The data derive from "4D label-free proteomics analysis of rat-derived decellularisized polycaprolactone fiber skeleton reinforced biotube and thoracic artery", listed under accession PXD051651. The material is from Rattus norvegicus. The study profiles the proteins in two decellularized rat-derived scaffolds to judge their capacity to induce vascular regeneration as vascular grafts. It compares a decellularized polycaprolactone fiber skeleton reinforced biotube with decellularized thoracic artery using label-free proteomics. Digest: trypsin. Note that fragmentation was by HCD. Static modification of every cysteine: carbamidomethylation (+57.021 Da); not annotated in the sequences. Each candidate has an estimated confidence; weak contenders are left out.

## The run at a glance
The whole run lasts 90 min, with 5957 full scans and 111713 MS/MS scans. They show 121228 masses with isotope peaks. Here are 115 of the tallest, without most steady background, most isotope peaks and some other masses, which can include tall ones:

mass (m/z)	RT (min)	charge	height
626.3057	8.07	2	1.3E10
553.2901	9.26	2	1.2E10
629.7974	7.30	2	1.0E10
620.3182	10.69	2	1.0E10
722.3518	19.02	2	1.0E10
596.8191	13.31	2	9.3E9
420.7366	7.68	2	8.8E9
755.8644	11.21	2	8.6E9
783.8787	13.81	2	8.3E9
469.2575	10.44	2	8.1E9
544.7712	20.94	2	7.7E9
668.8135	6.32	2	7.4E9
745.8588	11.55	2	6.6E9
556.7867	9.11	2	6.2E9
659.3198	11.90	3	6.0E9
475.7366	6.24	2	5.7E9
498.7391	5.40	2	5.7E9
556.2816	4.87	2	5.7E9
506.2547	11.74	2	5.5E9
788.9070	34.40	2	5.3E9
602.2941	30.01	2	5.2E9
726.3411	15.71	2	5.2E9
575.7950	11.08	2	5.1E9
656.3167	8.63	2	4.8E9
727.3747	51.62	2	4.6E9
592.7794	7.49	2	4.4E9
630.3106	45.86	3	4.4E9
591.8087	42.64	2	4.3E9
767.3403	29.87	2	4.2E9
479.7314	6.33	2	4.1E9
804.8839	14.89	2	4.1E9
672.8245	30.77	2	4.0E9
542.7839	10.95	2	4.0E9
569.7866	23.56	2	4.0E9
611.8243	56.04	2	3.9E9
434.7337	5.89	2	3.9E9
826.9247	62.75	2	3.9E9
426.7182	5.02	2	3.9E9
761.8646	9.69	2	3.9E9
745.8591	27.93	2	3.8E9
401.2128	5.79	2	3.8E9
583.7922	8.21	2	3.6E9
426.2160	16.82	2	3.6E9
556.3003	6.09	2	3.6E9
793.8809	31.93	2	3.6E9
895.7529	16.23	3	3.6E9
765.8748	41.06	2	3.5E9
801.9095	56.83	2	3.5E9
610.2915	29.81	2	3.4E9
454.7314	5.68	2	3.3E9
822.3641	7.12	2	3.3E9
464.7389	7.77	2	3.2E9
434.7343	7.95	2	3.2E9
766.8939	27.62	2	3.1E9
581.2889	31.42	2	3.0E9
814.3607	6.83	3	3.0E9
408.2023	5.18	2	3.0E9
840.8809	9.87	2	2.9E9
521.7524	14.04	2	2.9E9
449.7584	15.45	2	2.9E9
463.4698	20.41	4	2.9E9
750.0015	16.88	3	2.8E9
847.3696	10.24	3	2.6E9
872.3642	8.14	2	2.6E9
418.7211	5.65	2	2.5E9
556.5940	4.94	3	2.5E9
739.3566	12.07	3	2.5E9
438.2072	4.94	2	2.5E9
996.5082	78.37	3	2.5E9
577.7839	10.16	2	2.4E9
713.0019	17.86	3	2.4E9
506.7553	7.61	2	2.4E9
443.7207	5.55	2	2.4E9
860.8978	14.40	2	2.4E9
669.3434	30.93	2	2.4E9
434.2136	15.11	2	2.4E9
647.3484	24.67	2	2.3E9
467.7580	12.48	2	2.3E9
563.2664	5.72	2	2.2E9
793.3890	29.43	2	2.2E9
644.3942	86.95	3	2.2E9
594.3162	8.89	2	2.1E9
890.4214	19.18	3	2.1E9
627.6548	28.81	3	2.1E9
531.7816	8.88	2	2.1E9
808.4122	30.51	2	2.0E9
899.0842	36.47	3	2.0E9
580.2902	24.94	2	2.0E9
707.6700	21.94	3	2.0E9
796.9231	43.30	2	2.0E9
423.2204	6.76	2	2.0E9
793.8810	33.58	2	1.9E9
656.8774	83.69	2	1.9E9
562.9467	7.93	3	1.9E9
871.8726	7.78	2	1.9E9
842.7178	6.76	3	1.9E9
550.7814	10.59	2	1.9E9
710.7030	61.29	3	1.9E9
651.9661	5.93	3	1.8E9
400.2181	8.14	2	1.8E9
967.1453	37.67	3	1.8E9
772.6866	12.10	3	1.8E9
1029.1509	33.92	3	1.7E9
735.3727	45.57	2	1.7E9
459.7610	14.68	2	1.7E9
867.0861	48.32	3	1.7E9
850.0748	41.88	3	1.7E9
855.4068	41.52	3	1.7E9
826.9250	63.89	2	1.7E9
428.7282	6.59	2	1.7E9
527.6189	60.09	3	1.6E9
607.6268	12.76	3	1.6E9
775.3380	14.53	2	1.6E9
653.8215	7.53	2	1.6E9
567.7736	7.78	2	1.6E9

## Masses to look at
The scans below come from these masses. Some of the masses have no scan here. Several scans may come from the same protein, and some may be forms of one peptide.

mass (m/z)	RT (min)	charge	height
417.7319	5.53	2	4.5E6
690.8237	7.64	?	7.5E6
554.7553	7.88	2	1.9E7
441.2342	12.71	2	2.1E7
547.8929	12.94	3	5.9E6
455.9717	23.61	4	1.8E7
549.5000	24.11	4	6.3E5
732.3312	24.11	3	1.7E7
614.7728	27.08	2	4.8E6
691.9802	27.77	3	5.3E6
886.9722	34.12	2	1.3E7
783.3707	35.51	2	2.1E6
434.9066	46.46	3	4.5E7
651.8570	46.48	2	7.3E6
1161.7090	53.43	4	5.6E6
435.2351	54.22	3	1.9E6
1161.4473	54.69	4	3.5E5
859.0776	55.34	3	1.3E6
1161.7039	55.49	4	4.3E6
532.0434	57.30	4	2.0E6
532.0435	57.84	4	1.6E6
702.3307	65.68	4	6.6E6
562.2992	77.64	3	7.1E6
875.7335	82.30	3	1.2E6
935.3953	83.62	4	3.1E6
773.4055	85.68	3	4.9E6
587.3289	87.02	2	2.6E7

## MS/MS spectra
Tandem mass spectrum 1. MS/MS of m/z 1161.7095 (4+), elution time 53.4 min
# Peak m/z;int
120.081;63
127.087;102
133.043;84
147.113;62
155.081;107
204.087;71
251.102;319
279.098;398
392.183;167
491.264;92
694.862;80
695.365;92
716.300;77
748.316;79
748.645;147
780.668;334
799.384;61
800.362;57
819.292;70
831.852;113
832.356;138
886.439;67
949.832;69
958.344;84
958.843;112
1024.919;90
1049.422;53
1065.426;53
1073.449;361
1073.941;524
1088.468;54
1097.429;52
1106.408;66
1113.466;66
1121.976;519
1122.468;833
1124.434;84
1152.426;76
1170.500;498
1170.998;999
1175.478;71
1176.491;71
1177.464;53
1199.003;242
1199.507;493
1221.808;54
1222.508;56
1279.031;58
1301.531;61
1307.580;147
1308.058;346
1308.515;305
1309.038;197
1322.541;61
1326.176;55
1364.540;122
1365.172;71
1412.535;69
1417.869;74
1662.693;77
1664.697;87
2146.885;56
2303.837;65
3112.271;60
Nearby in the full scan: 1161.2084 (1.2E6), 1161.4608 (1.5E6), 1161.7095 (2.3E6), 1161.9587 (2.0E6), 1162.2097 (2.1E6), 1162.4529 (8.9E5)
Marked peaks: imm(F) = 120.081 | imm(C(cam)) = 133.043 | y1 = 147.113 | a2 = 251.102 | b2 = 279.098 | b3 = 392.183 | y4 = 491.264 | y19³⁺ = 748.316 | y19³⁺ M+1 = 748.645 | y20³⁺ = 780.668 | y7 = 799.384 | y14²⁺ = 831.852 | y14²⁺ M+1 = 832.356 | b16-NH3²⁺ = 949.832 | b16²⁺ = 958.344 | b16²⁺ M+1 = 958.843 | y17²⁺ = 1024.919 | y18²⁺ = 1073.449 | y18²⁺ M+1 = 1073.941 | y9 = 1088.468 | y19-NH3²⁺ = 1113.466 | y19²⁺ = 1121.976 | y19²⁺ M+1 = 1122.468 | y20²⁺ = 1170.500 | y20²⁺ M+1 = 1170.998 | y10 = 1175.478 | y10 M+1 = 1176.491 | y21²⁺ = 1199.003 | y21²⁺ M+1 = 1199.507 | y22²⁺ = 1279.031 | y11 = 1322.541 | b11 = 1412.535 | y14 = 1662.693
Candidate: DYLCDGQEDCRDGSDELGCGPPPPCEPNEFSCENGHCALK via the M+2 peak, probable
From: Basement membrane-specific heparan sulfate proteoglycan core protein (Hspg2, A0A8I6ASH2)

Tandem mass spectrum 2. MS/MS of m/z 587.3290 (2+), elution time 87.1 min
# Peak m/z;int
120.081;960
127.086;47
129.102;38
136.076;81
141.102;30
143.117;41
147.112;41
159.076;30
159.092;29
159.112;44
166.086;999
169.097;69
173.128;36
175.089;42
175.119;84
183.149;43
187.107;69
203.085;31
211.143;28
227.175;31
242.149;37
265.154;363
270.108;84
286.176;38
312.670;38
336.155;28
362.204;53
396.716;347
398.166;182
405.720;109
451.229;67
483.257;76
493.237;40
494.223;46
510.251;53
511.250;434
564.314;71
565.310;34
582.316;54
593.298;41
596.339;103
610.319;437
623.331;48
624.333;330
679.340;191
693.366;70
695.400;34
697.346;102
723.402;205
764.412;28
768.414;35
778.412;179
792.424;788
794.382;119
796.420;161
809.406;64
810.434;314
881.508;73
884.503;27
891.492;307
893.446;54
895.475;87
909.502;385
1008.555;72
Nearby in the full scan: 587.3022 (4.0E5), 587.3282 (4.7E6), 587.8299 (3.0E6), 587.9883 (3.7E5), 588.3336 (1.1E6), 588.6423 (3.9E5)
Marked peaks: imm(F) = 120.081 | int(VS-CO) = 159.112 | y1 = 166.086 | int(VS-H2O) = 169.097 | a2 = 183.149 | int(VS) = 187.107 | b2 = 211.143 | int(QI) = 242.149 | y2 = 265.154 | int(PGD) = 270.108 | int(VSV) = 286.176 | int(PGDQ) = 398.166 | a5 = 483.257 | b5-H2O = 493.237 | b5-NH3 = 494.223 | b5 = 511.250 | a6 = 596.339 | int(PGDQIV) = 610.319 | b6 = 624.333 | b7 = 723.402 | b8-H2O = 792.424 | b8 = 810.434 | a9 = 881.508 | b9-H2O = 891.492 | b9 = 909.502
Candidate: IPGDQIVSVVF, secure
From: Basement membrane-specific heparan sulfate proteoglycan core protein (Hspg2, A0A8I6ASH2)

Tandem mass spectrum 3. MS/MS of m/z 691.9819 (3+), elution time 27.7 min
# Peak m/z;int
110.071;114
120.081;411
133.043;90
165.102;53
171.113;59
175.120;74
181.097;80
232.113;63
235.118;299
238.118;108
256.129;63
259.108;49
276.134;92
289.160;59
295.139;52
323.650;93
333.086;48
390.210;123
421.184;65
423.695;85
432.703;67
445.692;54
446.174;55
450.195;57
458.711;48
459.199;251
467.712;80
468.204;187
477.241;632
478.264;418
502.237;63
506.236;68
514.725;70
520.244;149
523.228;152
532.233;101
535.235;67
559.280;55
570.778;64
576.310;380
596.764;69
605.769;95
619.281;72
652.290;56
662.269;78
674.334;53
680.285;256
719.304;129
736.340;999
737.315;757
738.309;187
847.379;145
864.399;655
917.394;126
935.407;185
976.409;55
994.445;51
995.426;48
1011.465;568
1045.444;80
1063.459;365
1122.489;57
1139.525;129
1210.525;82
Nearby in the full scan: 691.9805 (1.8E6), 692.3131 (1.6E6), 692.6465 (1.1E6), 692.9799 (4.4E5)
Marked peaks: imm(H) = 110.071 | imm(F) = 120.081 | imm(C(cam)) = 133.043 | y1 = 175.120 | b2 = 235.118 | int(GPT-H2O) = 238.118 | int(GPT) = 256.129 | int(QF) = 276.134 | y2 = 289.160 | y3 = 390.210 | b4 = 421.184 | y7-H2O²⁺ = 423.695 | y7²⁺ = 432.703 | b9-H2O²⁺ = 459.199 | b9²⁺ = 468.204 | y4 = 477.241 | b5-H2O = 502.237 | y8²⁺ = 506.236 | b5 = 520.244 | b10-H2O²⁺ = 523.228 | b10²⁺ = 532.233 | int(FQCV) = 535.235 | y5-NH3 = 559.280 | y5 = 576.310 | b11-H2O²⁺ = 596.764 | b11²⁺ = 605.769 | a6 = 652.290 | b6-H2O = 662.269 | b6 = 680.285 | y6 = 736.340 | y7-NH3 = 847.379 | y7 = 864.399 | b9-H2O = 917.394 | b9 = 935.407 | y8-NH3 = 994.445 | y8 = 1011.465 | b10-H2O = 1045.444 | b10 = 1063.459 | y9-NH3 = 1122.489 | y9 = 1139.525 | b11 = 1210.525
Candidate: HPGEVCGPTQFQCVSTNR, secure
From: Basement membrane-specific heparan sulfate proteoglycan core protein (Hspg2, A0A8I6ASH2)

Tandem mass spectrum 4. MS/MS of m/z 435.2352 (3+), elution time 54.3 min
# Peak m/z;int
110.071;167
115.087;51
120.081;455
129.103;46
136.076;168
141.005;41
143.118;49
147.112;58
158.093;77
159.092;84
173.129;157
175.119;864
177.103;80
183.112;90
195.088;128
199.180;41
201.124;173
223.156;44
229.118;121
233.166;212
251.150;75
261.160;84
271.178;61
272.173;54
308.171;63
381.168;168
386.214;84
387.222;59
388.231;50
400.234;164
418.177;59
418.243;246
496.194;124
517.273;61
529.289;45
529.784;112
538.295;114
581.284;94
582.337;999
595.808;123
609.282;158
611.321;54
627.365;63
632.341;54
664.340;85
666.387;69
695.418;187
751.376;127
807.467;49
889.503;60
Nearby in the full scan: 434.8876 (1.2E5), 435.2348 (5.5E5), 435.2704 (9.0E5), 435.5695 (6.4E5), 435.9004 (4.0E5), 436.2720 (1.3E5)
Marked peaks: imm(H) = 110.071 | y1-NH3 = 158.093 | imm(W) = 159.092 | y1 = 175.119 | int(GH) = 195.088 | a2 = 201.124 | int(HI-CO) = 223.156 | b2 = 229.118 | int(HI) = 251.150 | y2 = 272.173 | int(GHI) = 308.171 | int(WGH) = 381.168 | y3 = 386.214 | int(N(+0.98)WGH) = 496.194 | y9-NH3²⁺ = 529.784 | y9²⁺ = 538.295 | a5 = 581.284 | y5 = 582.337 | y10²⁺ = 595.808 | b5 = 609.282 | y6 = 695.418 | y8 = 889.503
Candidate: LN(+0.98)WGHIPVNPR, secure
From: Basement membrane-specific heparan sulfate proteoglycan core protein (Hspg2, A0A8I6ASH2)

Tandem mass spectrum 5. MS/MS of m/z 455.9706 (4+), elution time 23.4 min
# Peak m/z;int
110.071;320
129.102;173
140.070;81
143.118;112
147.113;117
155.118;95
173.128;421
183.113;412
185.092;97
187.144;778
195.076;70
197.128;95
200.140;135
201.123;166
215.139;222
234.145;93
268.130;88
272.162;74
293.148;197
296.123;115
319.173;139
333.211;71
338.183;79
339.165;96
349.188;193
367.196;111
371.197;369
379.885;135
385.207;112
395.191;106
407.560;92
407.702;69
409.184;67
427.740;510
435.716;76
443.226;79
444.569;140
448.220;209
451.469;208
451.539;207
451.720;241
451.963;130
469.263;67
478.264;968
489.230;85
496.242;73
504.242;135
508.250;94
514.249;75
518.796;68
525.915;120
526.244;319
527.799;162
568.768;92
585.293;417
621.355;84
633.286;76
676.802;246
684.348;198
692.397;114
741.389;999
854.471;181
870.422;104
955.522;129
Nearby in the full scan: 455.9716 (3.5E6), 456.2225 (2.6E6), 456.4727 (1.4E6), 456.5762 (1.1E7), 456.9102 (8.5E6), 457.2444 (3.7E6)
Marked peaks: imm(H) = 110.071 | a2 = 200.140 | y3 = 319.173 | b3-H2O = 338.183 | b3-NH3 = 339.165 | y7²⁺ = 435.716 | y4 = 448.220 | prec-H2O⁴⁺ = 451.469 | y11³⁺ = 451.539 | prec-NH3⁴⁺ = 451.720 | y12³⁺ = 489.230 | y8²⁺ = 504.242 | y9²⁺ = 568.768 | y10²⁺ = 633.286 | y11²⁺ = 676.802 | y6 = 684.348 | y7 = 870.422
Candidate: QVQLSEEHWVHESGR, secure
From: Basement membrane-specific heparan sulfate proteoglycan core protein (Hspg2, A0A8I6ASH2)

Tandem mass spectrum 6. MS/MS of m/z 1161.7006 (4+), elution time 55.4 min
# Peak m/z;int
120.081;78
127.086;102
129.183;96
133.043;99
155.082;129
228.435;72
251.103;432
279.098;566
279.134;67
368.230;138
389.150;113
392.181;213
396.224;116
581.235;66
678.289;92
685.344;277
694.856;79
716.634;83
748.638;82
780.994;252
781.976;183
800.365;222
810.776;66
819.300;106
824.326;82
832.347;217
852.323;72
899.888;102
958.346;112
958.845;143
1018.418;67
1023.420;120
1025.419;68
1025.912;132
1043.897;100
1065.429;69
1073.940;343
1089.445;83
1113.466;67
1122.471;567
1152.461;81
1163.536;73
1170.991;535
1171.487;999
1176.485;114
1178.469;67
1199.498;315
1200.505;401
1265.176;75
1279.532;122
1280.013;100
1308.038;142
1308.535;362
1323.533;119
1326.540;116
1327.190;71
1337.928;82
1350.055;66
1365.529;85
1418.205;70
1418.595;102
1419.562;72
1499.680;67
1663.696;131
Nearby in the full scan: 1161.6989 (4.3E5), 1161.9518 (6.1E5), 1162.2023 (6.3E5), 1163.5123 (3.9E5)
Marked peaks: imm(F) = 120.081 | int(GP-CO) = 127.086 | imm(C(cam)) = 133.043 | int(GP) = 155.082 | a2 = 251.103 | b2 = 279.098 | int(LCD) = 389.150 | b3 = 392.181 | int(PPPPCE) = 678.289 | y6 = 685.344 | y19³⁺ = 748.638 | y20³⁺ = 780.994 | y7 = 800.365 | a7 = 824.326 | y14²⁺ = 832.347 | b7 = 852.323 | b16²⁺ = 958.346 | b16²⁺ M+1 = 958.845 | y17²⁺ = 1025.419 | y17²⁺ M+1 = 1025.912 | y18-NH3²⁺ = 1065.429 | y18²⁺ = 1073.940 | y9 = 1089.445 | y19-H2O²⁺ = 1113.466 | y19²⁺ = 1122.471 | y20²⁺ = 1170.991 | y20²⁺ M+1 = 1171.487 | y10 = 1176.485 | y21²⁺ = 1199.498 | y22²⁺ = 1279.532 | y23²⁺ = 1308.038 | y23²⁺ M+1 = 1308.535 | y11 = 1323.533 | y14 = 1663.696
Candidate: DYLCDGQEDCRDGSDELGCGPPPPCEPNEFSCEN(+0.98)GHCALK via the M+1 peak, probable
From: Basement membrane-specific heparan sulfate proteoglycan core protein (Hspg2, A0A8I6ASH2)

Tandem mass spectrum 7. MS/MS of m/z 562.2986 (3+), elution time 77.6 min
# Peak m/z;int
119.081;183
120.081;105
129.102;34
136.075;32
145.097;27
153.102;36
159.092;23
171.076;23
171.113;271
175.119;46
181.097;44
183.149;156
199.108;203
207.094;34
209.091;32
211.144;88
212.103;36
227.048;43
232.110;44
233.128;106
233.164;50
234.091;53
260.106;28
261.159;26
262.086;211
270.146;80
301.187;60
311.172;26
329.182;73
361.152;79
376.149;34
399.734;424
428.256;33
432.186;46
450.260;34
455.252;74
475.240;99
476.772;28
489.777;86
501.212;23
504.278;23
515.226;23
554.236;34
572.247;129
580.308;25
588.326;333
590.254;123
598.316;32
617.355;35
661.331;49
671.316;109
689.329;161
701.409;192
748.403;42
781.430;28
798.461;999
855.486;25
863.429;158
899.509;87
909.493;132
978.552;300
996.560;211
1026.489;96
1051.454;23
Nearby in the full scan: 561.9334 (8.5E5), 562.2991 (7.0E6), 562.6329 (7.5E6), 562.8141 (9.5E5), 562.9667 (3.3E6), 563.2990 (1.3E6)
Marked peaks: imm(W) = 159.092 | int(VA) = 171.113 | y1 = 175.119 | int(PT-H2O) = 181.097 | int(PI-CO) = 183.149 | int(PT) = 199.108 | int(PI) = 211.144 | int(CV-CO) = 232.110 | a2 = 234.091 | int(CV) = 260.106 | b2 = 262.086 | int(VATG) = 329.182 | b3 = 361.152 | y6²⁺ = 399.734 | b4 = 432.186 | y7²⁺ = 450.260 | y3 = 475.240 | y8-H2O²⁺ = 489.777 | b5-H2O = 515.226 | b6-H2O = 572.247 | y4 = 588.326 | b6 = 590.254 | a7 = 661.331 | b7-H2O = 671.316 | b7 = 689.329 | y5 = 701.409 | y6-NH3 = 781.430 | y6 = 798.461 | y7 = 899.509 | y8-H2O = 978.552 | y8 = 996.560
Candidate: TCVATGVPTPIINWR, secure
From: Basement membrane-specific heparan sulfate proteoglycan core protein (Hspg2, A0A8I6ASH2)

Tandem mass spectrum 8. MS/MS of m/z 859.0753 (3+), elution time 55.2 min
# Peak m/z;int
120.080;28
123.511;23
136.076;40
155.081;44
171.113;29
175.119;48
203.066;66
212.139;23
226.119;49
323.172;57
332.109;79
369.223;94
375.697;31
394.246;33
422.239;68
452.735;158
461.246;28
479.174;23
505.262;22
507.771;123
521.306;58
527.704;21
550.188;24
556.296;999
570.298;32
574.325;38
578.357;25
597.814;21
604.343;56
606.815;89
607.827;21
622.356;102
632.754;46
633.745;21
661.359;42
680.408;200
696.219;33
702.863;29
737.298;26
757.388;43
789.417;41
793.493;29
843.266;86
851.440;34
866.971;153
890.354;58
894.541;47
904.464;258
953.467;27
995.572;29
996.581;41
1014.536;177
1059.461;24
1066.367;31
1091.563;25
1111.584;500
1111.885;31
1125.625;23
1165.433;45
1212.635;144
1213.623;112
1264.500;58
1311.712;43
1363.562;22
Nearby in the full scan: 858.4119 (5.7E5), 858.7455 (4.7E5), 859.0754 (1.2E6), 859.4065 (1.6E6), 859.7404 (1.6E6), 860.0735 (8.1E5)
Marked peaks: imm(F) = 120.080 | y1 = 175.119 | b2 = 203.066 | int(PQ) = 226.119 | int(PPQ) = 323.172 | b3 = 332.109 | int(PPQV) = 422.239 | y4 = 461.246 | b4 = 479.174 | y9²⁺ = 507.771 | int(PPQVV) = 521.306 | y10²⁺ = 556.296 | y5 = 574.325 | y11-H2O²⁺ = 597.814 | y11²⁺ = 606.815 | int(PPQVVT) = 622.356 | y6 = 661.359 | b6 = 696.219 | y7 = 789.417 | b7 = 843.266 | y16²⁺ = 866.971 | y9 = 1014.536 | y10 = 1111.584 | b10 = 1165.433 | y11 = 1212.635 | b11 = 1264.500 | y12 = 1311.712 | b12 = 1363.562
Candidate: SDEFGCM(+15.99)PPQVVTPPQQSIQASR, probable
From: Basement membrane-specific heparan sulfate proteoglycan core protein (Hspg2, A0A8I6ASH2)

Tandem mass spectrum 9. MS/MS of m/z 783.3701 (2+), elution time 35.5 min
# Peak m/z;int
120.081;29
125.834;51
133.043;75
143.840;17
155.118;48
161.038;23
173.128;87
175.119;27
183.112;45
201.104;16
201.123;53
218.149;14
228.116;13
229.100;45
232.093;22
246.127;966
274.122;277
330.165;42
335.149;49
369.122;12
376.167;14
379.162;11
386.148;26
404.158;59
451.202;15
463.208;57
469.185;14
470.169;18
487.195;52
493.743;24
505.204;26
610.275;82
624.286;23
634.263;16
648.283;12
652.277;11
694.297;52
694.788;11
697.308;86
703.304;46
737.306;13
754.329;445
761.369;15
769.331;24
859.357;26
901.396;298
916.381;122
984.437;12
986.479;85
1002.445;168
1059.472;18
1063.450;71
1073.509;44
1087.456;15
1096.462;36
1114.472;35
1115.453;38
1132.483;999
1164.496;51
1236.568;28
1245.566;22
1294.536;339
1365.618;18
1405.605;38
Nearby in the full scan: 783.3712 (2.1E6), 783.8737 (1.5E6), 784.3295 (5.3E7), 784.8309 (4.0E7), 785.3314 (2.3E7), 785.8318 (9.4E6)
Marked peaks: a2 = 173.128 | b2-H2O = 183.112 | b2 = 201.123 | y2 = 218.149 | b3 = 330.165 | y9²⁺ = 493.743 | y11-NH3²⁺ = 610.275 | y6 = 648.283 | y7 = 761.369 | y9 = 986.479 | y10 = 1073.509 | y11 = 1236.568 | y12 = 1365.618
Candidate: SIEYSPQLEDAN(+0.98)AK, uncertain
From: Basement membrane-specific heparan sulfate proteoglycan core protein (Hspg2, A0A8I6ASH2), if the peptide is right

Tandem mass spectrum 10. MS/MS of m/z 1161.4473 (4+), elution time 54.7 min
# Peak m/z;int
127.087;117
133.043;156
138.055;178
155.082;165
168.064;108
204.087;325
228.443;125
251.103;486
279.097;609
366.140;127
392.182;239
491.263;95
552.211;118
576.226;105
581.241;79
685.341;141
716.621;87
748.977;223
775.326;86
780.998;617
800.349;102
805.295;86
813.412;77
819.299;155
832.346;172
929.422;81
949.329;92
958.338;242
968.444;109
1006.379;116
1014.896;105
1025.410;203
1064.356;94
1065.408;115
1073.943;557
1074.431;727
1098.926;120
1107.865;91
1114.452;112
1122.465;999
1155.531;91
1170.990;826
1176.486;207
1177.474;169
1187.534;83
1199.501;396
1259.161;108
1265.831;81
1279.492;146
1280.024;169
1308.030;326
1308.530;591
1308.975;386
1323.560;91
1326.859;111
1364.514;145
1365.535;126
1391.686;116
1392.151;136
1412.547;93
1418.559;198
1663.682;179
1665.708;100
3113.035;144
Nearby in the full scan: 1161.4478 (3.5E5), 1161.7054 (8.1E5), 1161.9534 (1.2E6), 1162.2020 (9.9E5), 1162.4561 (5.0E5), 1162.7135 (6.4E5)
Marked peaks: int(GP-CO) = 127.087 | imm(C(cam)) = 133.043 | int(GP) = 155.082 | a2 = 251.103 | b2 = 279.097 | b3 = 392.182 | y4 = 491.263 | b4 = 552.211 | int(PPPCE) = 581.241 | y6 = 685.341 | y20³⁺ = 780.998 | y14²⁺ = 832.346 | y8 = 929.422 | b16-H2O²⁺ = 949.329 | b16²⁺ = 958.338 | b17-NH3²⁺ = 1006.379 | b17²⁺ = 1014.896 | y17²⁺ = 1025.410 | y18-NH3²⁺ = 1065.408 | y18²⁺ = 1073.943 | y19²⁺ = 1122.465 | y20²⁺ = 1170.990 | y10 = 1176.486 | y21²⁺ = 1199.501 | y22²⁺ = 1279.492 | y23²⁺ = 1308.030 | y23²⁺ M+1 = 1308.530 | y11 = 1323.560 | y36³⁺ = 1364.514 | b11 = 1412.547 | y14 = 1663.682
Candidate: DYLCDGQEDCRDGSDELGCGPPPPCEPNEFSCEN(+0.98)GHCALK, probable
From: Basement membrane-specific heparan sulfate proteoglycan core protein (Hspg2, A0A8I6ASH2)

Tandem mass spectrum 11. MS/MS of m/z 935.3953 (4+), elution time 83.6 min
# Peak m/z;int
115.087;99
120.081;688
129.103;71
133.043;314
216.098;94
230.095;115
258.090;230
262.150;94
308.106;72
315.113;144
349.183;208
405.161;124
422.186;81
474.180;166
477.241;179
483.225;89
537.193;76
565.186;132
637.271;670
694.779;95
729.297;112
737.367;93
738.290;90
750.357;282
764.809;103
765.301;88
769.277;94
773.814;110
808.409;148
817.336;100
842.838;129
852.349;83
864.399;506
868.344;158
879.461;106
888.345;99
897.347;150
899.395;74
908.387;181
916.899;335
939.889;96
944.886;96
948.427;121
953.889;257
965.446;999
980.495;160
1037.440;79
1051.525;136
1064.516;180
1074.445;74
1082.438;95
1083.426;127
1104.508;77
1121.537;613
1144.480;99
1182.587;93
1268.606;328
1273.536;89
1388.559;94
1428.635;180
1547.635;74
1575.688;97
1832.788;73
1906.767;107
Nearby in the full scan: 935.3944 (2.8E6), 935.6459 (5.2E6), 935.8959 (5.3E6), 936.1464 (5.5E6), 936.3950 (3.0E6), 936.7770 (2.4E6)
Marked peaks: imm(F) = 120.081 | imm(C(cam)) = 133.043 | int(TN) = 216.098 | int(PC-CO) = 230.095 | int(PC) = 258.090 | y2 = 262.150 | int(CF) = 308.106 | b3 = 315.113 | y3 = 349.183 | int(PCF) = 405.161 | y4 = 477.241 | y8²⁺ = 483.225 | int(PCFC) = 565.186 | y5 = 637.271 | b12²⁺ = 694.779 | b13-H2O²⁺ = 729.297 | b13²⁺ = 738.290 | y6 = 750.357 | b14-H2O²⁺ = 764.809 | int(PCFCFG) = 769.277 | b14²⁺ = 773.814 | b15²⁺ = 817.336 | y7 = 864.399 | b8 = 868.344 | b16-H2O²⁺ = 888.345 | b16²⁺ = 897.347 | y15-NH3²⁺ = 908.387 | y15²⁺ = 916.899 | b17-H2O²⁺ = 944.886 | y8-NH3 = 948.427 | b17²⁺ = 953.889 | y8 = 965.446 | y9 = 1064.516 | b19²⁺ = 1082.438 | y10-NH3 = 1104.508 | y10 = 1121.537 | b10 = 1144.480 | y11 = 1268.606 | b11 = 1273.536 | b12 = 1388.559 | y12 = 1428.635 | y13 = 1575.688 | y15 = 1832.788 | b17 = 1906.767
Candidate: GPCPDGHFYLEDSASCLPCFCFGVTNLCQSSR, secure
From: Basement membrane-specific heparan sulfate proteoglycan core protein (Hspg2, A0A8I6ASH2)

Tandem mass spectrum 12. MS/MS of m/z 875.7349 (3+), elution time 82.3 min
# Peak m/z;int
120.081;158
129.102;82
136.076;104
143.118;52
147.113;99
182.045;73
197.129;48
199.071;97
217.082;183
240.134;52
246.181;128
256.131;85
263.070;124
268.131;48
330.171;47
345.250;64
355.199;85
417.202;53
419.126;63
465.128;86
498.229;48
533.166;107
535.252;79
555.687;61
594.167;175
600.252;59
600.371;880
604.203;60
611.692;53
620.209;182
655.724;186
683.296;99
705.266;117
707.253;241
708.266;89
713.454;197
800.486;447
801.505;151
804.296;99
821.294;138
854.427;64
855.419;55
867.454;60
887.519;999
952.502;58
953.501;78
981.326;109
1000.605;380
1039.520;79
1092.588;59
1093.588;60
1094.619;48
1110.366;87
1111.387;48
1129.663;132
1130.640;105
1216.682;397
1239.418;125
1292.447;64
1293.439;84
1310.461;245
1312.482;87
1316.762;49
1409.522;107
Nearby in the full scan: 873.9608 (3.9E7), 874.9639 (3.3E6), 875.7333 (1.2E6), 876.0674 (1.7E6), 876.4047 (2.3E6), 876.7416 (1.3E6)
Marked peaks: y1-H2O = 129.102 | y1 = 147.113 | b2-CH4SO = 199.071 | int(SE) = 217.082 | y2 = 246.181 | int(PSA) = 256.131 | b2 = 263.070 | y3 = 345.250 | int(PSAV) = 355.199 | int(CEE) = 419.126 | b4 = 465.128 | int(NCEE) = 533.166 | b5 = 594.167 | y6 = 600.371 | b6 = 707.253 | y7 = 713.454 | y8 = 800.486 | b7 = 821.294 | y9 = 887.519 | b8 = 981.326 | y10 = 1000.605 | b9 = 1110.366 | y11 = 1129.663 | y12 = 1216.682 | b10 = 1239.418 | b11-H2O = 1292.447 | b11-NH3 = 1293.439 | b11 = 1310.461 | b12 = 1409.522
Candidate: DM(+15.99)SDELNCEEAVSEISSLPSAVVK, secure
From: Basement membrane-specific heparan sulfate proteoglycan core protein (Hspg2, A0A8I6ASH2)

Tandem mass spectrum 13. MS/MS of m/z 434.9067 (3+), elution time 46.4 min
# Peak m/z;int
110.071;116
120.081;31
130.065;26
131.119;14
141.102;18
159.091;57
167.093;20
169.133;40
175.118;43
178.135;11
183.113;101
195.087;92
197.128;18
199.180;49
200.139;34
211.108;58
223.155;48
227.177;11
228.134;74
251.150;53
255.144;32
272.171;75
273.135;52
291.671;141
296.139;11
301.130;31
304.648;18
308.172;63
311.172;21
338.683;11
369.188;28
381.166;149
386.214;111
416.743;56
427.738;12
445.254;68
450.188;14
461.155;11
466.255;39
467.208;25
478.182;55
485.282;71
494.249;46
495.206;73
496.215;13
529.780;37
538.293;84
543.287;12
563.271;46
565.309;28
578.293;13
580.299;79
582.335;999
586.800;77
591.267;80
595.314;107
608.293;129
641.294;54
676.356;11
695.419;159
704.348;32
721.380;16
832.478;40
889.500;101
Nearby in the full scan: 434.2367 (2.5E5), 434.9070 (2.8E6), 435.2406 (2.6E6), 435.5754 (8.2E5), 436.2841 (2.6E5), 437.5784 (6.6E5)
Compared with scan 4, this peptide measures about 0.99 Da lighter. Shared peaks include scan 4's y1, y2, y3, y5, y6, y8 and y9²⁺. Moved by the same mass, divided by the ion's charge: scan 4's b2 to 228.134, b5 to 608.293, y10²⁺ to 595.314.
Marked peaks: imm(H) = 110.071 | imm(W) = 159.091 | int(GH-CO) = 167.093 | int(PV-CO) = 169.133 | y1 = 175.118 | int(GH) = 195.087 | int(PV) = 197.128 | a2 = 200.139 | b2-NH3 = 211.108 | int(HI-CO) = 223.155 | b2 = 228.134 | int(HI) = 251.150 | y2-NH3 = 255.144 | y2 = 272.171 | int(NW-CO) = 273.135 | y5²⁺ = 291.671 | b5-NH3²⁺ = 296.139 | int(NW) = 301.130 | b5²⁺ = 304.648 | int(GHI) = 308.172 | int(PVN) = 311.172 | y3-NH3 = 369.188 | int(WGH) = 381.166 | y3 = 386.214 | y7²⁺ = 416.743 | y8²⁺ = 445.254 | y4 = 485.282 | int(WGHI) = 494.249 | int(NWGH) = 495.206 | y9-NH3²⁺ = 529.780 | y9²⁺ = 538.293 | y5-NH3 = 565.309 | a5 = 580.299 | y5 = 582.335 | y10-NH3²⁺ = 586.800 | b5-NH3 = 591.267 | y10²⁺ = 595.314 | b5 = 608.293 | y6 = 695.419 | b6-NH3 = 704.348 | b6 = 721.380 | y7 = 832.478 | y8 = 889.500
Candidate: LNWGHIPVNPR, secure
From: Basement membrane-specific heparan sulfate proteoglycan core protein (Hspg2, A0A8I6ASH2)

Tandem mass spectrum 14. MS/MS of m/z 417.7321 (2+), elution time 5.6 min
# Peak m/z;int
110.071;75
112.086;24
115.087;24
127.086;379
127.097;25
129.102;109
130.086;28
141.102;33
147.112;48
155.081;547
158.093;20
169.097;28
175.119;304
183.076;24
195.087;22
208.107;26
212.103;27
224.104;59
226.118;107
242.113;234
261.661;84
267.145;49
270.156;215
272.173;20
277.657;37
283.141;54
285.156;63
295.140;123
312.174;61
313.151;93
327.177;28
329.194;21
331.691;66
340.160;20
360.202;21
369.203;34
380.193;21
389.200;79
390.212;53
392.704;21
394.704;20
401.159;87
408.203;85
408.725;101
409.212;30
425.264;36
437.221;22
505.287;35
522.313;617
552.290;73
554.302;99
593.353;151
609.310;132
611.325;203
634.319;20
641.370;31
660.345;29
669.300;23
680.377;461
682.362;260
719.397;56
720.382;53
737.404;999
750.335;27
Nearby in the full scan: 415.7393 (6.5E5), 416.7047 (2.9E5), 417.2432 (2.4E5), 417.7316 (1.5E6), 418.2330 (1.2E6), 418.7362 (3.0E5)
Marked peaks: imm(H) = 110.071 | imm(R-NH3) = 112.086 | a2 = 127.086 | int(AP-CO) = 141.102 | b2 = 155.081 | y1-NH3 = 158.093 | int(AP) = 169.097 | y1 = 175.119 | b3-H2O = 224.104 | b3 = 242.113 | y4²⁺ = 261.661 | a4 = 285.156 | b4-H2O = 295.140 | y2 = 312.174 | b4 = 313.151 | y6-H2O²⁺ = 331.691 | y7-H2O²⁺ = 360.202 | y7²⁺ = 369.203 | prec-H2O²⁺ = 408.725 | y3 = 425.264 | y4 = 522.313 | y5 = 593.353 | b7 = 660.345 | y6 = 680.377 | y7-H2O = 719.397 | y7-NH3 = 720.382 | y7 = 737.404
Candidate: PGSAPLHR, secure
From: Basement membrane-specific heparan sulfate proteoglycan core protein (Hspg2, A0A8I6ASH2)

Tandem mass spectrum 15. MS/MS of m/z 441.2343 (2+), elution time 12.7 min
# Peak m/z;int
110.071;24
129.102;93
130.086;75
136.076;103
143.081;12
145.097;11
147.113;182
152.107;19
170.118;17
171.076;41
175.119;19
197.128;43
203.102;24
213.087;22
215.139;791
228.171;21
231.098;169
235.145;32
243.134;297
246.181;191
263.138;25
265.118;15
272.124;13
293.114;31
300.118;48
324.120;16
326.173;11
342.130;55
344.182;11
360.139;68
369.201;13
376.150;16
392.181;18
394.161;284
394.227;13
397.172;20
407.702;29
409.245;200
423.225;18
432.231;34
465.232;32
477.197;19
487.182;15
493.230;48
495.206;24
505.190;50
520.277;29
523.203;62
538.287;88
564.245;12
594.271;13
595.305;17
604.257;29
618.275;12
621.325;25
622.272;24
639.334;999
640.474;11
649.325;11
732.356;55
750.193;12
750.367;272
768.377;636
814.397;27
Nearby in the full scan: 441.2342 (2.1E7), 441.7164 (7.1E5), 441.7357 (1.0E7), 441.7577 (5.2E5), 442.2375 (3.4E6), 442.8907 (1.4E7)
Marked peaks: y1-H2O = 129.102 | y1-NH3 = 130.086 | imm(Y) = 136.076 | y1 = 147.113 | int(ET-CO) = 203.102 | int(ET-H2O) = 213.087 | a2 = 215.139 | y2-H2O = 228.171 | int(ET) = 231.098 | int(YV-CO) = 235.145 | b2 = 243.134 | y2 = 246.181 | int(YV) = 263.138 | int(EY-CO) = 265.118 | int(EY) = 293.114 | b3-H2O = 326.173 | int(ETE-H2O) = 342.130 | b3 = 344.182 | int(ETE) = 360.139 | int(TEY-H2O) = 376.150 | int(EYV) = 392.181 | int(TEY) = 394.161 | y3 = 409.245 | prec-H2O²⁺ = 432.231 | int(TEYV) = 493.230 | y4-H2O = 520.277 | int(ETEY) = 523.203 | y4 = 538.287 | b5-H2O = 618.275 | y5-H2O = 621.325 | y5 = 639.334 | y6-H2O = 750.367 | y6 = 768.377
Candidate: LETEYVK, secure
From: Basement membrane-specific heparan sulfate proteoglycan core protein (Hspg2, A0A8I6ASH2)

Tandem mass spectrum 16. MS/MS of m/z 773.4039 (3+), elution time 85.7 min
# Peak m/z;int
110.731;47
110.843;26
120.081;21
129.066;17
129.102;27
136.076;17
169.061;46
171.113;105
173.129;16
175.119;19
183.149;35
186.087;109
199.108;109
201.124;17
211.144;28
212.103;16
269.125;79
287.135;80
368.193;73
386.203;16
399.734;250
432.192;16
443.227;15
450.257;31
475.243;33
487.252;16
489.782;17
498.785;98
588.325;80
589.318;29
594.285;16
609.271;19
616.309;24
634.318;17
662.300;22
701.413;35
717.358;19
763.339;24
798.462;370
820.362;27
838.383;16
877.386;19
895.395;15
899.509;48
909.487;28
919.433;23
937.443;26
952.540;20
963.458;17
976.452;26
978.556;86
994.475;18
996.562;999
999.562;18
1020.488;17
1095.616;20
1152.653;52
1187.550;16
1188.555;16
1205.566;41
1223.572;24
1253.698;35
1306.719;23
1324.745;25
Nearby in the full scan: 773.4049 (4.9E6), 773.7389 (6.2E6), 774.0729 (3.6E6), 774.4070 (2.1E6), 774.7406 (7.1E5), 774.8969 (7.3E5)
Against scan 7, this peptide measures about 633.32 Da heavier. The peaks in common include that scan's y3, y4, y5, y6, y6²⁺, y7, y7²⁺ and y8. Shifted by that mass: that scan's b2 to 895.395 (b8 here), b3 to 994.475 (b9 here), b6 to 1223.572 (b12 here).
Marked peaks: imm(F) = 120.081 | b2-NH3 = 169.061 | int(VA) = 171.113 | int(TV-CO) = 173.129 | y1 = 175.119 | int(PI-CO) = 183.149 | b2 = 186.087 | int(PT) = 199.108 | int(TV) = 201.124 | int(PI) = 211.144 | b3-H2O = 269.125 | b3 = 287.135 | b4-H2O = 368.193 | b4 = 386.203 | y6²⁺ = 399.734 | int(TCVA) = 432.192 | y7²⁺ = 450.257 | y3 = 475.243 | b5 = 487.252 | y8-H2O²⁺ = 489.782 | y8²⁺ = 498.785 | y4 = 588.325 | b6-H2O = 616.309 | b6 = 634.318 | y5 = 701.413 | b7-H2O = 717.358 | y6 = 798.462 | b8-H2O = 877.386 | b8 = 895.395 | y7 = 899.509 | b9-H2O = 976.452 | y8-H2O = 978.556 | b9 = 994.475 | y8 = 996.562 | y10 = 1152.653 | b12-H2O = 1205.566 | b12 = 1223.572 | y11 = 1253.698 | y12-H2O = 1306.719 | y12 = 1324.745
Candidate: GQTVTFTCVATGVPTPIINWR, secure
From: Basement membrane-specific heparan sulfate proteoglycan core protein (Hspg2, A0A8I6ASH2)

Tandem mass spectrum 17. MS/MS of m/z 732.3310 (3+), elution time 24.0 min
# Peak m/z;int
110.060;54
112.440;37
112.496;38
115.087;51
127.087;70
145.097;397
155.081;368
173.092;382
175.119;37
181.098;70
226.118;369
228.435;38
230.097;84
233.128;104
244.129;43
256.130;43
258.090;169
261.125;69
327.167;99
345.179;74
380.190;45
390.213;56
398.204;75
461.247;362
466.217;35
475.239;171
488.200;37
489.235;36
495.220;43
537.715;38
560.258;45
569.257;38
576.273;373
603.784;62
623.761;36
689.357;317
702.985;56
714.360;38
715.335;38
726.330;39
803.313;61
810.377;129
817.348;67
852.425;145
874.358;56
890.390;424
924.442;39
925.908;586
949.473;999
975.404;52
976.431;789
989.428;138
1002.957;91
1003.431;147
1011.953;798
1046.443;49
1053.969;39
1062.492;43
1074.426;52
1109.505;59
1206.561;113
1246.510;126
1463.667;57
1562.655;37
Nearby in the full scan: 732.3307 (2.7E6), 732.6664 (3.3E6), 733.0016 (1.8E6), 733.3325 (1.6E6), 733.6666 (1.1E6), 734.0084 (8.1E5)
Marked peaks: a2 = 145.097 | b2-H2O = 155.081 | b2 = 173.092 | y1 = 175.119 | b3-H2O = 226.118 | int(PC-CO) = 230.097 | int(PY-CO) = 233.128 | b3 = 244.129 | int(PC) = 258.090 | int(PY) = 261.125 | b4-H2O = 327.167 | b4 = 345.179 | y3 = 390.213 | b5-H2O = 398.204 | y4 = 461.247 | y8²⁺ = 475.239 | int(PYID) = 489.235 | b9²⁺ = 495.220 | y5 = 576.273 | y10²⁺ = 603.784 | b11²⁺ = 623.761 | y6 = 689.357 | prec-H2O³⁺ = 726.330 | y13²⁺ = 810.377 | y7 = 852.425 | y14²⁺ = 890.390 | y15²⁺ = 925.908 | y8 = 949.473 | y16²⁺ = 976.431 | b9 = 989.428 | y17-H2O²⁺ = 1002.957 | y17-NH3²⁺ = 1003.431 | y17²⁺ = 1011.953 | y18-NH3²⁺ = 1053.969 | y9 = 1109.505 | y10 = 1206.561 | b11 = 1246.510
Candidate: ATATACRPCPCPYIDASQR, secure
From: Basement membrane-specific heparan sulfate proteoglycan core protein (Hspg2, A0A8I6ASH2)

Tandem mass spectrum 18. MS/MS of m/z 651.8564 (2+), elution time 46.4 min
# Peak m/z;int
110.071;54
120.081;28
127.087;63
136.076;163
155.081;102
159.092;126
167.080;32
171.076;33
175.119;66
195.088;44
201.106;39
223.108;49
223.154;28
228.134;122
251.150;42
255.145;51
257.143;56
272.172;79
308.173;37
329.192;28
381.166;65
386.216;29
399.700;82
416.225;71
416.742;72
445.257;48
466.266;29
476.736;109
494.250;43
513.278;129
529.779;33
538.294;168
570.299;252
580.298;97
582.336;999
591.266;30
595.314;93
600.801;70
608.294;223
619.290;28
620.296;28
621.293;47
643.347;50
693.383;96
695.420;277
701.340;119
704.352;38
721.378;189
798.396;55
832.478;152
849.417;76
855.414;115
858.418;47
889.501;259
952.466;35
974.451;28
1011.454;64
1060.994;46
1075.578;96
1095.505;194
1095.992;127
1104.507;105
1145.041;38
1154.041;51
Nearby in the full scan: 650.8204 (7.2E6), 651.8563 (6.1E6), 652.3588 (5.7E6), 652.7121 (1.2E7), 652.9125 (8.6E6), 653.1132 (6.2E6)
Same neutral mass as scan 13, in a different charge state and at about the same time. Shared peaks include that scan's y5, y6, y7, y7²⁺, y8, y8²⁺, y9²⁺ and y10²⁺.
Marked peaks: imm(H) = 110.071 | imm(W) = 159.092 | y1 = 175.119 | int(GH) = 195.088 | int(HI-CO) = 223.154 | b2 = 228.134 | int(HI) = 251.150 | y2-NH3 = 255.145 | y2 = 272.172 | int(GHI) = 308.173 | int(WGH) = 381.166 | y3 = 386.216 | y7²⁺ = 416.742 | y8²⁺ = 445.257 | int(WGHI) = 494.250 | y9-NH3²⁺ = 529.779 | y9²⁺ = 538.294 | a5 = 580.298 | y5 = 582.336 | b5-NH3 = 591.266 | y10²⁺ = 595.314 | b5 = 608.294 | prec-NH3²⁺ = 643.347 | a6 = 693.383 | y6 = 695.420 | b6-NH3 = 704.352 | b6 = 721.378 | y7 = 832.478 | y8 = 889.501 | y9 = 1075.578
Candidate: LNWGHIPVNPR, secure
From: Basement membrane-specific heparan sulfate proteoglycan core protein (Hspg2, A0A8I6ASH2)

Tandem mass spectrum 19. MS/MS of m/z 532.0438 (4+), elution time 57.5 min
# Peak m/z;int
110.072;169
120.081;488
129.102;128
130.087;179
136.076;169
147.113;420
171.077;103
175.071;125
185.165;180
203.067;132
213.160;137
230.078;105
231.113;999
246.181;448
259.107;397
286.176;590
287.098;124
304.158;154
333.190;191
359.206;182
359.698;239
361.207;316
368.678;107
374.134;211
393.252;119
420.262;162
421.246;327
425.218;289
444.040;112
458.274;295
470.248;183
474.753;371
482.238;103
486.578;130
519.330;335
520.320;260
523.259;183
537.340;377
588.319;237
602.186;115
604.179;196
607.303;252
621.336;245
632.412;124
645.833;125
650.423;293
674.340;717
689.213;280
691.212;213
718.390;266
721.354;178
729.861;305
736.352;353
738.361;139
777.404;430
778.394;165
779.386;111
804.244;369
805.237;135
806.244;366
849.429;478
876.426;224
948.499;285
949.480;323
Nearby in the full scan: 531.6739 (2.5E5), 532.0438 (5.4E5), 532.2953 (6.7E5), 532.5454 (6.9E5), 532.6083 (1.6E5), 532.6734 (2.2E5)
Marked peaks: imm(H) = 110.072 | int(GN(+0.98)N) = 287.098 | y5²⁺ = 304.158 | y3 = 333.190 | y6²⁺ = 368.678 | b4-H2O = 420.262 | b4-NH3 = 421.246 | y7²⁺ = 425.218 | y4 = 470.248 | y8²⁺ = 474.753 | b5-H2O = 519.330 | b5-NH3 = 520.320 | b5 = 537.340 | y10²⁺ = 588.319 | y5 = 607.303 | b6-H2O = 632.412 | y11²⁺ = 645.833 | b6 = 650.423 | y12²⁺ = 674.340 | y13-NH3²⁺ = 729.861 | y6 = 736.352 | y13²⁺ = 738.361 | y7 = 849.429 | y8 = 948.499
Candidate: QPLVVLQGN(+0.98)NIVLEHHASR, probable; or QPLVVLQGNN(+0.98)IVLEHHASR, outside chance
From: Basement membrane-specific heparan sulfate proteoglycan core protein (Hspg2, A0A8I6ASH2)

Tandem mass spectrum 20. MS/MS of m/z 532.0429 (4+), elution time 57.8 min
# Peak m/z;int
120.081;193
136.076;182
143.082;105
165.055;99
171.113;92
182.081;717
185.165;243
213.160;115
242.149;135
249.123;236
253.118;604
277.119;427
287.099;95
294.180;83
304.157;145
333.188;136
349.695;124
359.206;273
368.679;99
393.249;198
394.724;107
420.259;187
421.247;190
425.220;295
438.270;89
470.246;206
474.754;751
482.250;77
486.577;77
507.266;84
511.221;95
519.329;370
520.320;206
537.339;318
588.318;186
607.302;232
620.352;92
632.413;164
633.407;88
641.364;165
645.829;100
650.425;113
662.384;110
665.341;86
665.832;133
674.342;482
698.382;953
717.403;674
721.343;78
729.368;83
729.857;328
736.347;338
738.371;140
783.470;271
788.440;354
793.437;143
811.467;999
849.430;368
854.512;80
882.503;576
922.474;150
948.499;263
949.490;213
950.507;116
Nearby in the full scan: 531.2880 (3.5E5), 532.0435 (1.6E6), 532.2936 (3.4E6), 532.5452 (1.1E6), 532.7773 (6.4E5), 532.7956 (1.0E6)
Same precursor as scan 19 and at about the same time. The peaks in common include that scan's y7, y7²⁺, y8, y8²⁺, y10²⁺, y11²⁺, y12²⁺ and y13²⁺.
Marked peaks: int(LV-CO) = 185.165 | int(LV) = 213.160 | int(LQ) = 242.149 | int(GN(+0.98)N) = 287.099 | y5²⁺ = 304.157 | y3 = 333.188 | y6²⁺ = 368.679 | b4-H2O = 420.259 | b4-NH3 = 421.247 | y7²⁺ = 425.220 | b4 = 438.270 | y4 = 470.246 | y8²⁺ = 474.754 | b5-H2O = 519.329 | b5 = 537.339 | y10²⁺ = 588.318 | y5 = 607.302 | b6-H2O = 632.413 | y11²⁺ = 645.829 | b6 = 650.425 | y12-H2O²⁺ = 665.341 | y12-NH3²⁺ = 665.832 | y12²⁺ = 674.342 | y13-H2O²⁺ = 729.368 | y13-NH3²⁺ = 729.857 | y6 = 736.347 | y13²⁺ = 738.371 | y7 = 849.430 | y8 = 948.499
Candidate: QPLVVLQGN(+0.98)NIVLEHHASR, probable
From: Basement membrane-specific heparan sulfate proteoglycan core protein (Hspg2, A0A8I6ASH2)

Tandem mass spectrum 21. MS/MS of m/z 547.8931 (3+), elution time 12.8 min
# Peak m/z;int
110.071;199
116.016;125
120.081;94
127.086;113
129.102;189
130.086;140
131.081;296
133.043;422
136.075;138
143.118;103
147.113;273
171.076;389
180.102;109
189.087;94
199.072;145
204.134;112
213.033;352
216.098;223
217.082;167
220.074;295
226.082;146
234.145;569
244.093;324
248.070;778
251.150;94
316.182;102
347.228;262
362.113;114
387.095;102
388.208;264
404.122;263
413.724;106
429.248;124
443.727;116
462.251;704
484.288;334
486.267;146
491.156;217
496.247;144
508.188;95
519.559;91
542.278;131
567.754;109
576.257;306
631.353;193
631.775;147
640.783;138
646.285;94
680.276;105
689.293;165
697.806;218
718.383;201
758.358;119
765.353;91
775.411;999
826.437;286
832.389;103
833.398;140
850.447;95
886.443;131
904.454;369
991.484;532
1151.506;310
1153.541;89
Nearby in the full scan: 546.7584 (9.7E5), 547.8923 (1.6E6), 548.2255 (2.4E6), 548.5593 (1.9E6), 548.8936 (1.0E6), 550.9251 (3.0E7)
Marked peaks: imm(H) = 110.071 | imm(F) = 120.081 | y1-H2O = 129.102 | y1-NH3 = 130.086 | imm(C(cam)) = 133.043 | y1 = 147.113 | int(SE-CO) = 189.087 | int(SE-H2O) = 199.072 | int(NE-CO) = 216.098 | int(SE) = 217.082 | a2 = 220.074 | int(NE-H2O) = 226.082 | y2 = 234.145 | int(NE) = 244.093 | b2 = 248.070 | int(HL) = 251.150 | y5²⁺ = 316.182 | y3 = 347.228 | b3 = 362.113 | y7²⁺ = 388.208 | int(CNE) = 404.122 | y8-H2O²⁺ = 443.727 | y4 = 484.288 | b4 = 491.156 | y9²⁺ = 496.247 | y10-NH3²⁺ = 567.754 | y10²⁺ = 576.257 | y5 = 631.353 | y11-H2O²⁺ = 631.775 | y11²⁺ = 640.783 | y12-NH3²⁺ = 689.293 | y12²⁺ = 697.806 | y6 = 718.383 | y7 = 775.411 | y8-H2O = 886.443 | y8 = 904.454 | y9 = 991.484 | y10 = 1151.506
Candidate: SCNECSEGSFHLSK, secure
From: Basement membrane-specific heparan sulfate proteoglycan core protein (Hspg2, A0A8I6ASH2)

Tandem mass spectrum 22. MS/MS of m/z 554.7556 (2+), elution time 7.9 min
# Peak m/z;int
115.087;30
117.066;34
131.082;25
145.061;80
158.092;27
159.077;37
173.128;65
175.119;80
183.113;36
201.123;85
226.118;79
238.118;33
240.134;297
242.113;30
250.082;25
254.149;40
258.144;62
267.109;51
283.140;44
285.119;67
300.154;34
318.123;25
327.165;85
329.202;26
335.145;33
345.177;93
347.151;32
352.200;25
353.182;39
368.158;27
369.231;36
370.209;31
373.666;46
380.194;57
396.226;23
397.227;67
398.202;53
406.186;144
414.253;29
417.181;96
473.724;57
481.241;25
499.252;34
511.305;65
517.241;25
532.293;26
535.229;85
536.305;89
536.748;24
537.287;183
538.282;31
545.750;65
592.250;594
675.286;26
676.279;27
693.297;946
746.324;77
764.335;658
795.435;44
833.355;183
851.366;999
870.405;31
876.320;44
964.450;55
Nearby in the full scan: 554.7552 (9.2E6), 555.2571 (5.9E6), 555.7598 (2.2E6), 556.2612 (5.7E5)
Marked peaks: a2 = 117.066 | int(SA-CO) = 131.082 | b2 = 145.061 | y1-NH3 = 158.092 | int(SA) = 159.077 | int(SL-CO) = 173.128 | y1 = 175.119 | int(SL-H2O) = 183.113 | int(SL) = 201.123 | b3-H2O = 240.134 | b3 = 258.144 | y2-NH3 = 318.123 | b4-H2O = 327.165 | y2 = 335.145 | b4 = 345.177 | y6²⁺ = 347.151 | y7-H2O²⁺ = 373.666 | b5-H2O = 398.202 | y3 = 406.186 | y8-H2O²⁺ = 417.181 | y9-H2O²⁺ = 473.724 | b6-H2O = 499.252 | y10-H2O²⁺ = 517.241 | y4 = 535.229 | prec-H2O²⁺ = 545.750 | y5 = 592.250 | y6-H2O = 675.286 | y6 = 693.297 | y7-H2O = 746.324 | y7 = 764.335 | y8-H2O = 833.355 | y8 = 851.366 | y9 = 964.450
Candidate: GSLSATGEACR, secure
From: Basement membrane-specific heparan sulfate proteoglycan core protein (Hspg2, A0A8I6ASH2)

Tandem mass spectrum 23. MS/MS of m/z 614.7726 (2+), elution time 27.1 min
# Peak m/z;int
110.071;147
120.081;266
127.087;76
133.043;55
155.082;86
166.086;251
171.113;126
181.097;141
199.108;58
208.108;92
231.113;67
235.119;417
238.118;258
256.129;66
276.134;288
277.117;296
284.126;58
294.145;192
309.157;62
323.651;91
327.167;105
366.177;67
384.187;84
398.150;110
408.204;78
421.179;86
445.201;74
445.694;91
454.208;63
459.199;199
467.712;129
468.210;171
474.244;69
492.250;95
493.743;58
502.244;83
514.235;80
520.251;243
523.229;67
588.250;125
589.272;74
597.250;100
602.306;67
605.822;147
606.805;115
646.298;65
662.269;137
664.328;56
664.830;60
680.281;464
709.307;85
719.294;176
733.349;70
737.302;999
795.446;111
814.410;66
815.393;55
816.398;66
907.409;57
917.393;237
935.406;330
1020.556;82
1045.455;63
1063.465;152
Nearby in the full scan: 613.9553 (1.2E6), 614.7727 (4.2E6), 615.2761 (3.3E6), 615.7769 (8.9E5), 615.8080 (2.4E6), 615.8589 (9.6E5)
Compared with scan 3, this peptide measures about 845.39 Da lighter. Shared peaks include that scan's b2, b4, b5, b6, b9, b9²⁺ and b10.
Marked peaks: imm(H) = 110.071 | imm(F) = 120.081 | int(PG-CO) = 127.087 | imm(C(cam)) = 133.043 | int(PG) = 155.082 | y1 = 166.086 | int(PT-CO) = 171.113 | int(PT-H2O) = 181.097 | int(PT) = 199.108 | b2 = 235.119 | int(GPT-H2O) = 238.118 | int(GPT) = 256.129 | y2-H2O = 276.134 | y2-NH3 = 277.117 | int(PGE) = 284.126 | y2 = 294.145 | int(PTQ-H2O) = 309.157 | int(PTQ) = 327.167 | int(GPTQ) = 384.187 | b4 = 421.179 | b9-H2O²⁺ = 459.199 | b9²⁺ = 468.210 | y4 = 492.250 | b5-H2O = 502.244 | b5 = 520.251 | b10-H2O²⁺ = 523.229 | b6-H2O = 662.269 | b6 = 680.281 | y6 = 709.307 | b7-H2O = 719.294 | b7 = 737.302 | a9 = 907.409 | b9-H2O = 917.393 | b9 = 935.406 | b10-H2O = 1045.455 | b10 = 1063.465
Candidate: HPGEVCGPTQF, secure
From: Basement membrane-specific heparan sulfate proteoglycan core protein (Hspg2, A0A8I6ASH2)

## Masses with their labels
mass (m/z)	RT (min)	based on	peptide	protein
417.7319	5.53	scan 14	PGSAPLHR	Hspg2
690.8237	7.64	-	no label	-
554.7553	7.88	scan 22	GSLSATGEACR	Hspg2
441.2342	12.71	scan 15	LETEYVK	Hspg2
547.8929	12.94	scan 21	SCNECSEGSFHLSK	Hspg2
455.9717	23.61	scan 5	QVQLSEEHWVHESGR	Hspg2
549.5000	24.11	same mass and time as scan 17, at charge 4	ATATACRPCPCPYIDASQR	Hspg2
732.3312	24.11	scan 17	ATATACRPCPCPYIDASQR	Hspg2
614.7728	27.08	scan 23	HPGEVCGPTQF	Hspg2
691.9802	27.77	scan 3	HPGEVCGPTQFQCVSTNR	Hspg2
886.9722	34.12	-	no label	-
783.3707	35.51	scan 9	SIEYSPQLEDAN(+0.98)AK (uncertain)	Hspg2, if the peptide is right
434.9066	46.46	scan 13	LNWGHIPVNPR	Hspg2
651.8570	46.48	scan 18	LNWGHIPVNPR	Hspg2
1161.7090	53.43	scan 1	DYLCDGQEDCRDGSDELGCGPPPPCEPNEFSCENGHCALK via the M+2 peak	Hspg2
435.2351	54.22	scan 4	LN(+0.98)WGHIPVNPR	Hspg2
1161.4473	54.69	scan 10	DYLCDGQEDCRDGSDELGCGPPPPCEPNEFSCEN(+0.98)GHCALK	Hspg2
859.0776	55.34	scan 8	SDEFGCM(+15.99)PPQVVTPPQQSIQASR	Hspg2
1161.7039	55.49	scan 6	DYLCDGQEDCRDGSDELGCGPPPPCEPNEFSCEN(+0.98)GHCALK via the M+1 peak	Hspg2
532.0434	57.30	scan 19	QPLVVLQGN(+0.98)NIVLEHHASR (site uncertain)	Hspg2
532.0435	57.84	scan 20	QPLVVLQGN(+0.98)NIVLEHHASR	Hspg2
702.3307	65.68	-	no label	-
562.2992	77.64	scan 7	TCVATGVPTPIINWR	Hspg2
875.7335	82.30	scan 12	DM(+15.99)SDELNCEEAVSEISSLPSAVVK	Hspg2
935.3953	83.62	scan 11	GPCPDGHFYLEDSASCLPCFCFGVTNLCQSSR	Hspg2
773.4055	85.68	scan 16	GQTVTFTCVATGVPTPIINWR	Hspg2
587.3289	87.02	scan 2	IPGDQIVSVVF	Hspg2

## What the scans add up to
- Scans 1, 2, 3, 4, 5, 6, 7, 8, 10, 11, 12, 13, 14, 15, 16, 17, 18, 19, 20, 21, 22 and 23: 17 peptides of Basement membrane-specific heparan sulfate proteoglycan core protein (Hspg2, A0A8I6ASH2). These scans cover residues 119-136, 227-250, 300-339, 362-379, 397-451, 502-533, 660-674, 805-823, 882-892, 901-914 and 1018-1044 of its 4387 residues. Scan 9 may belong here too.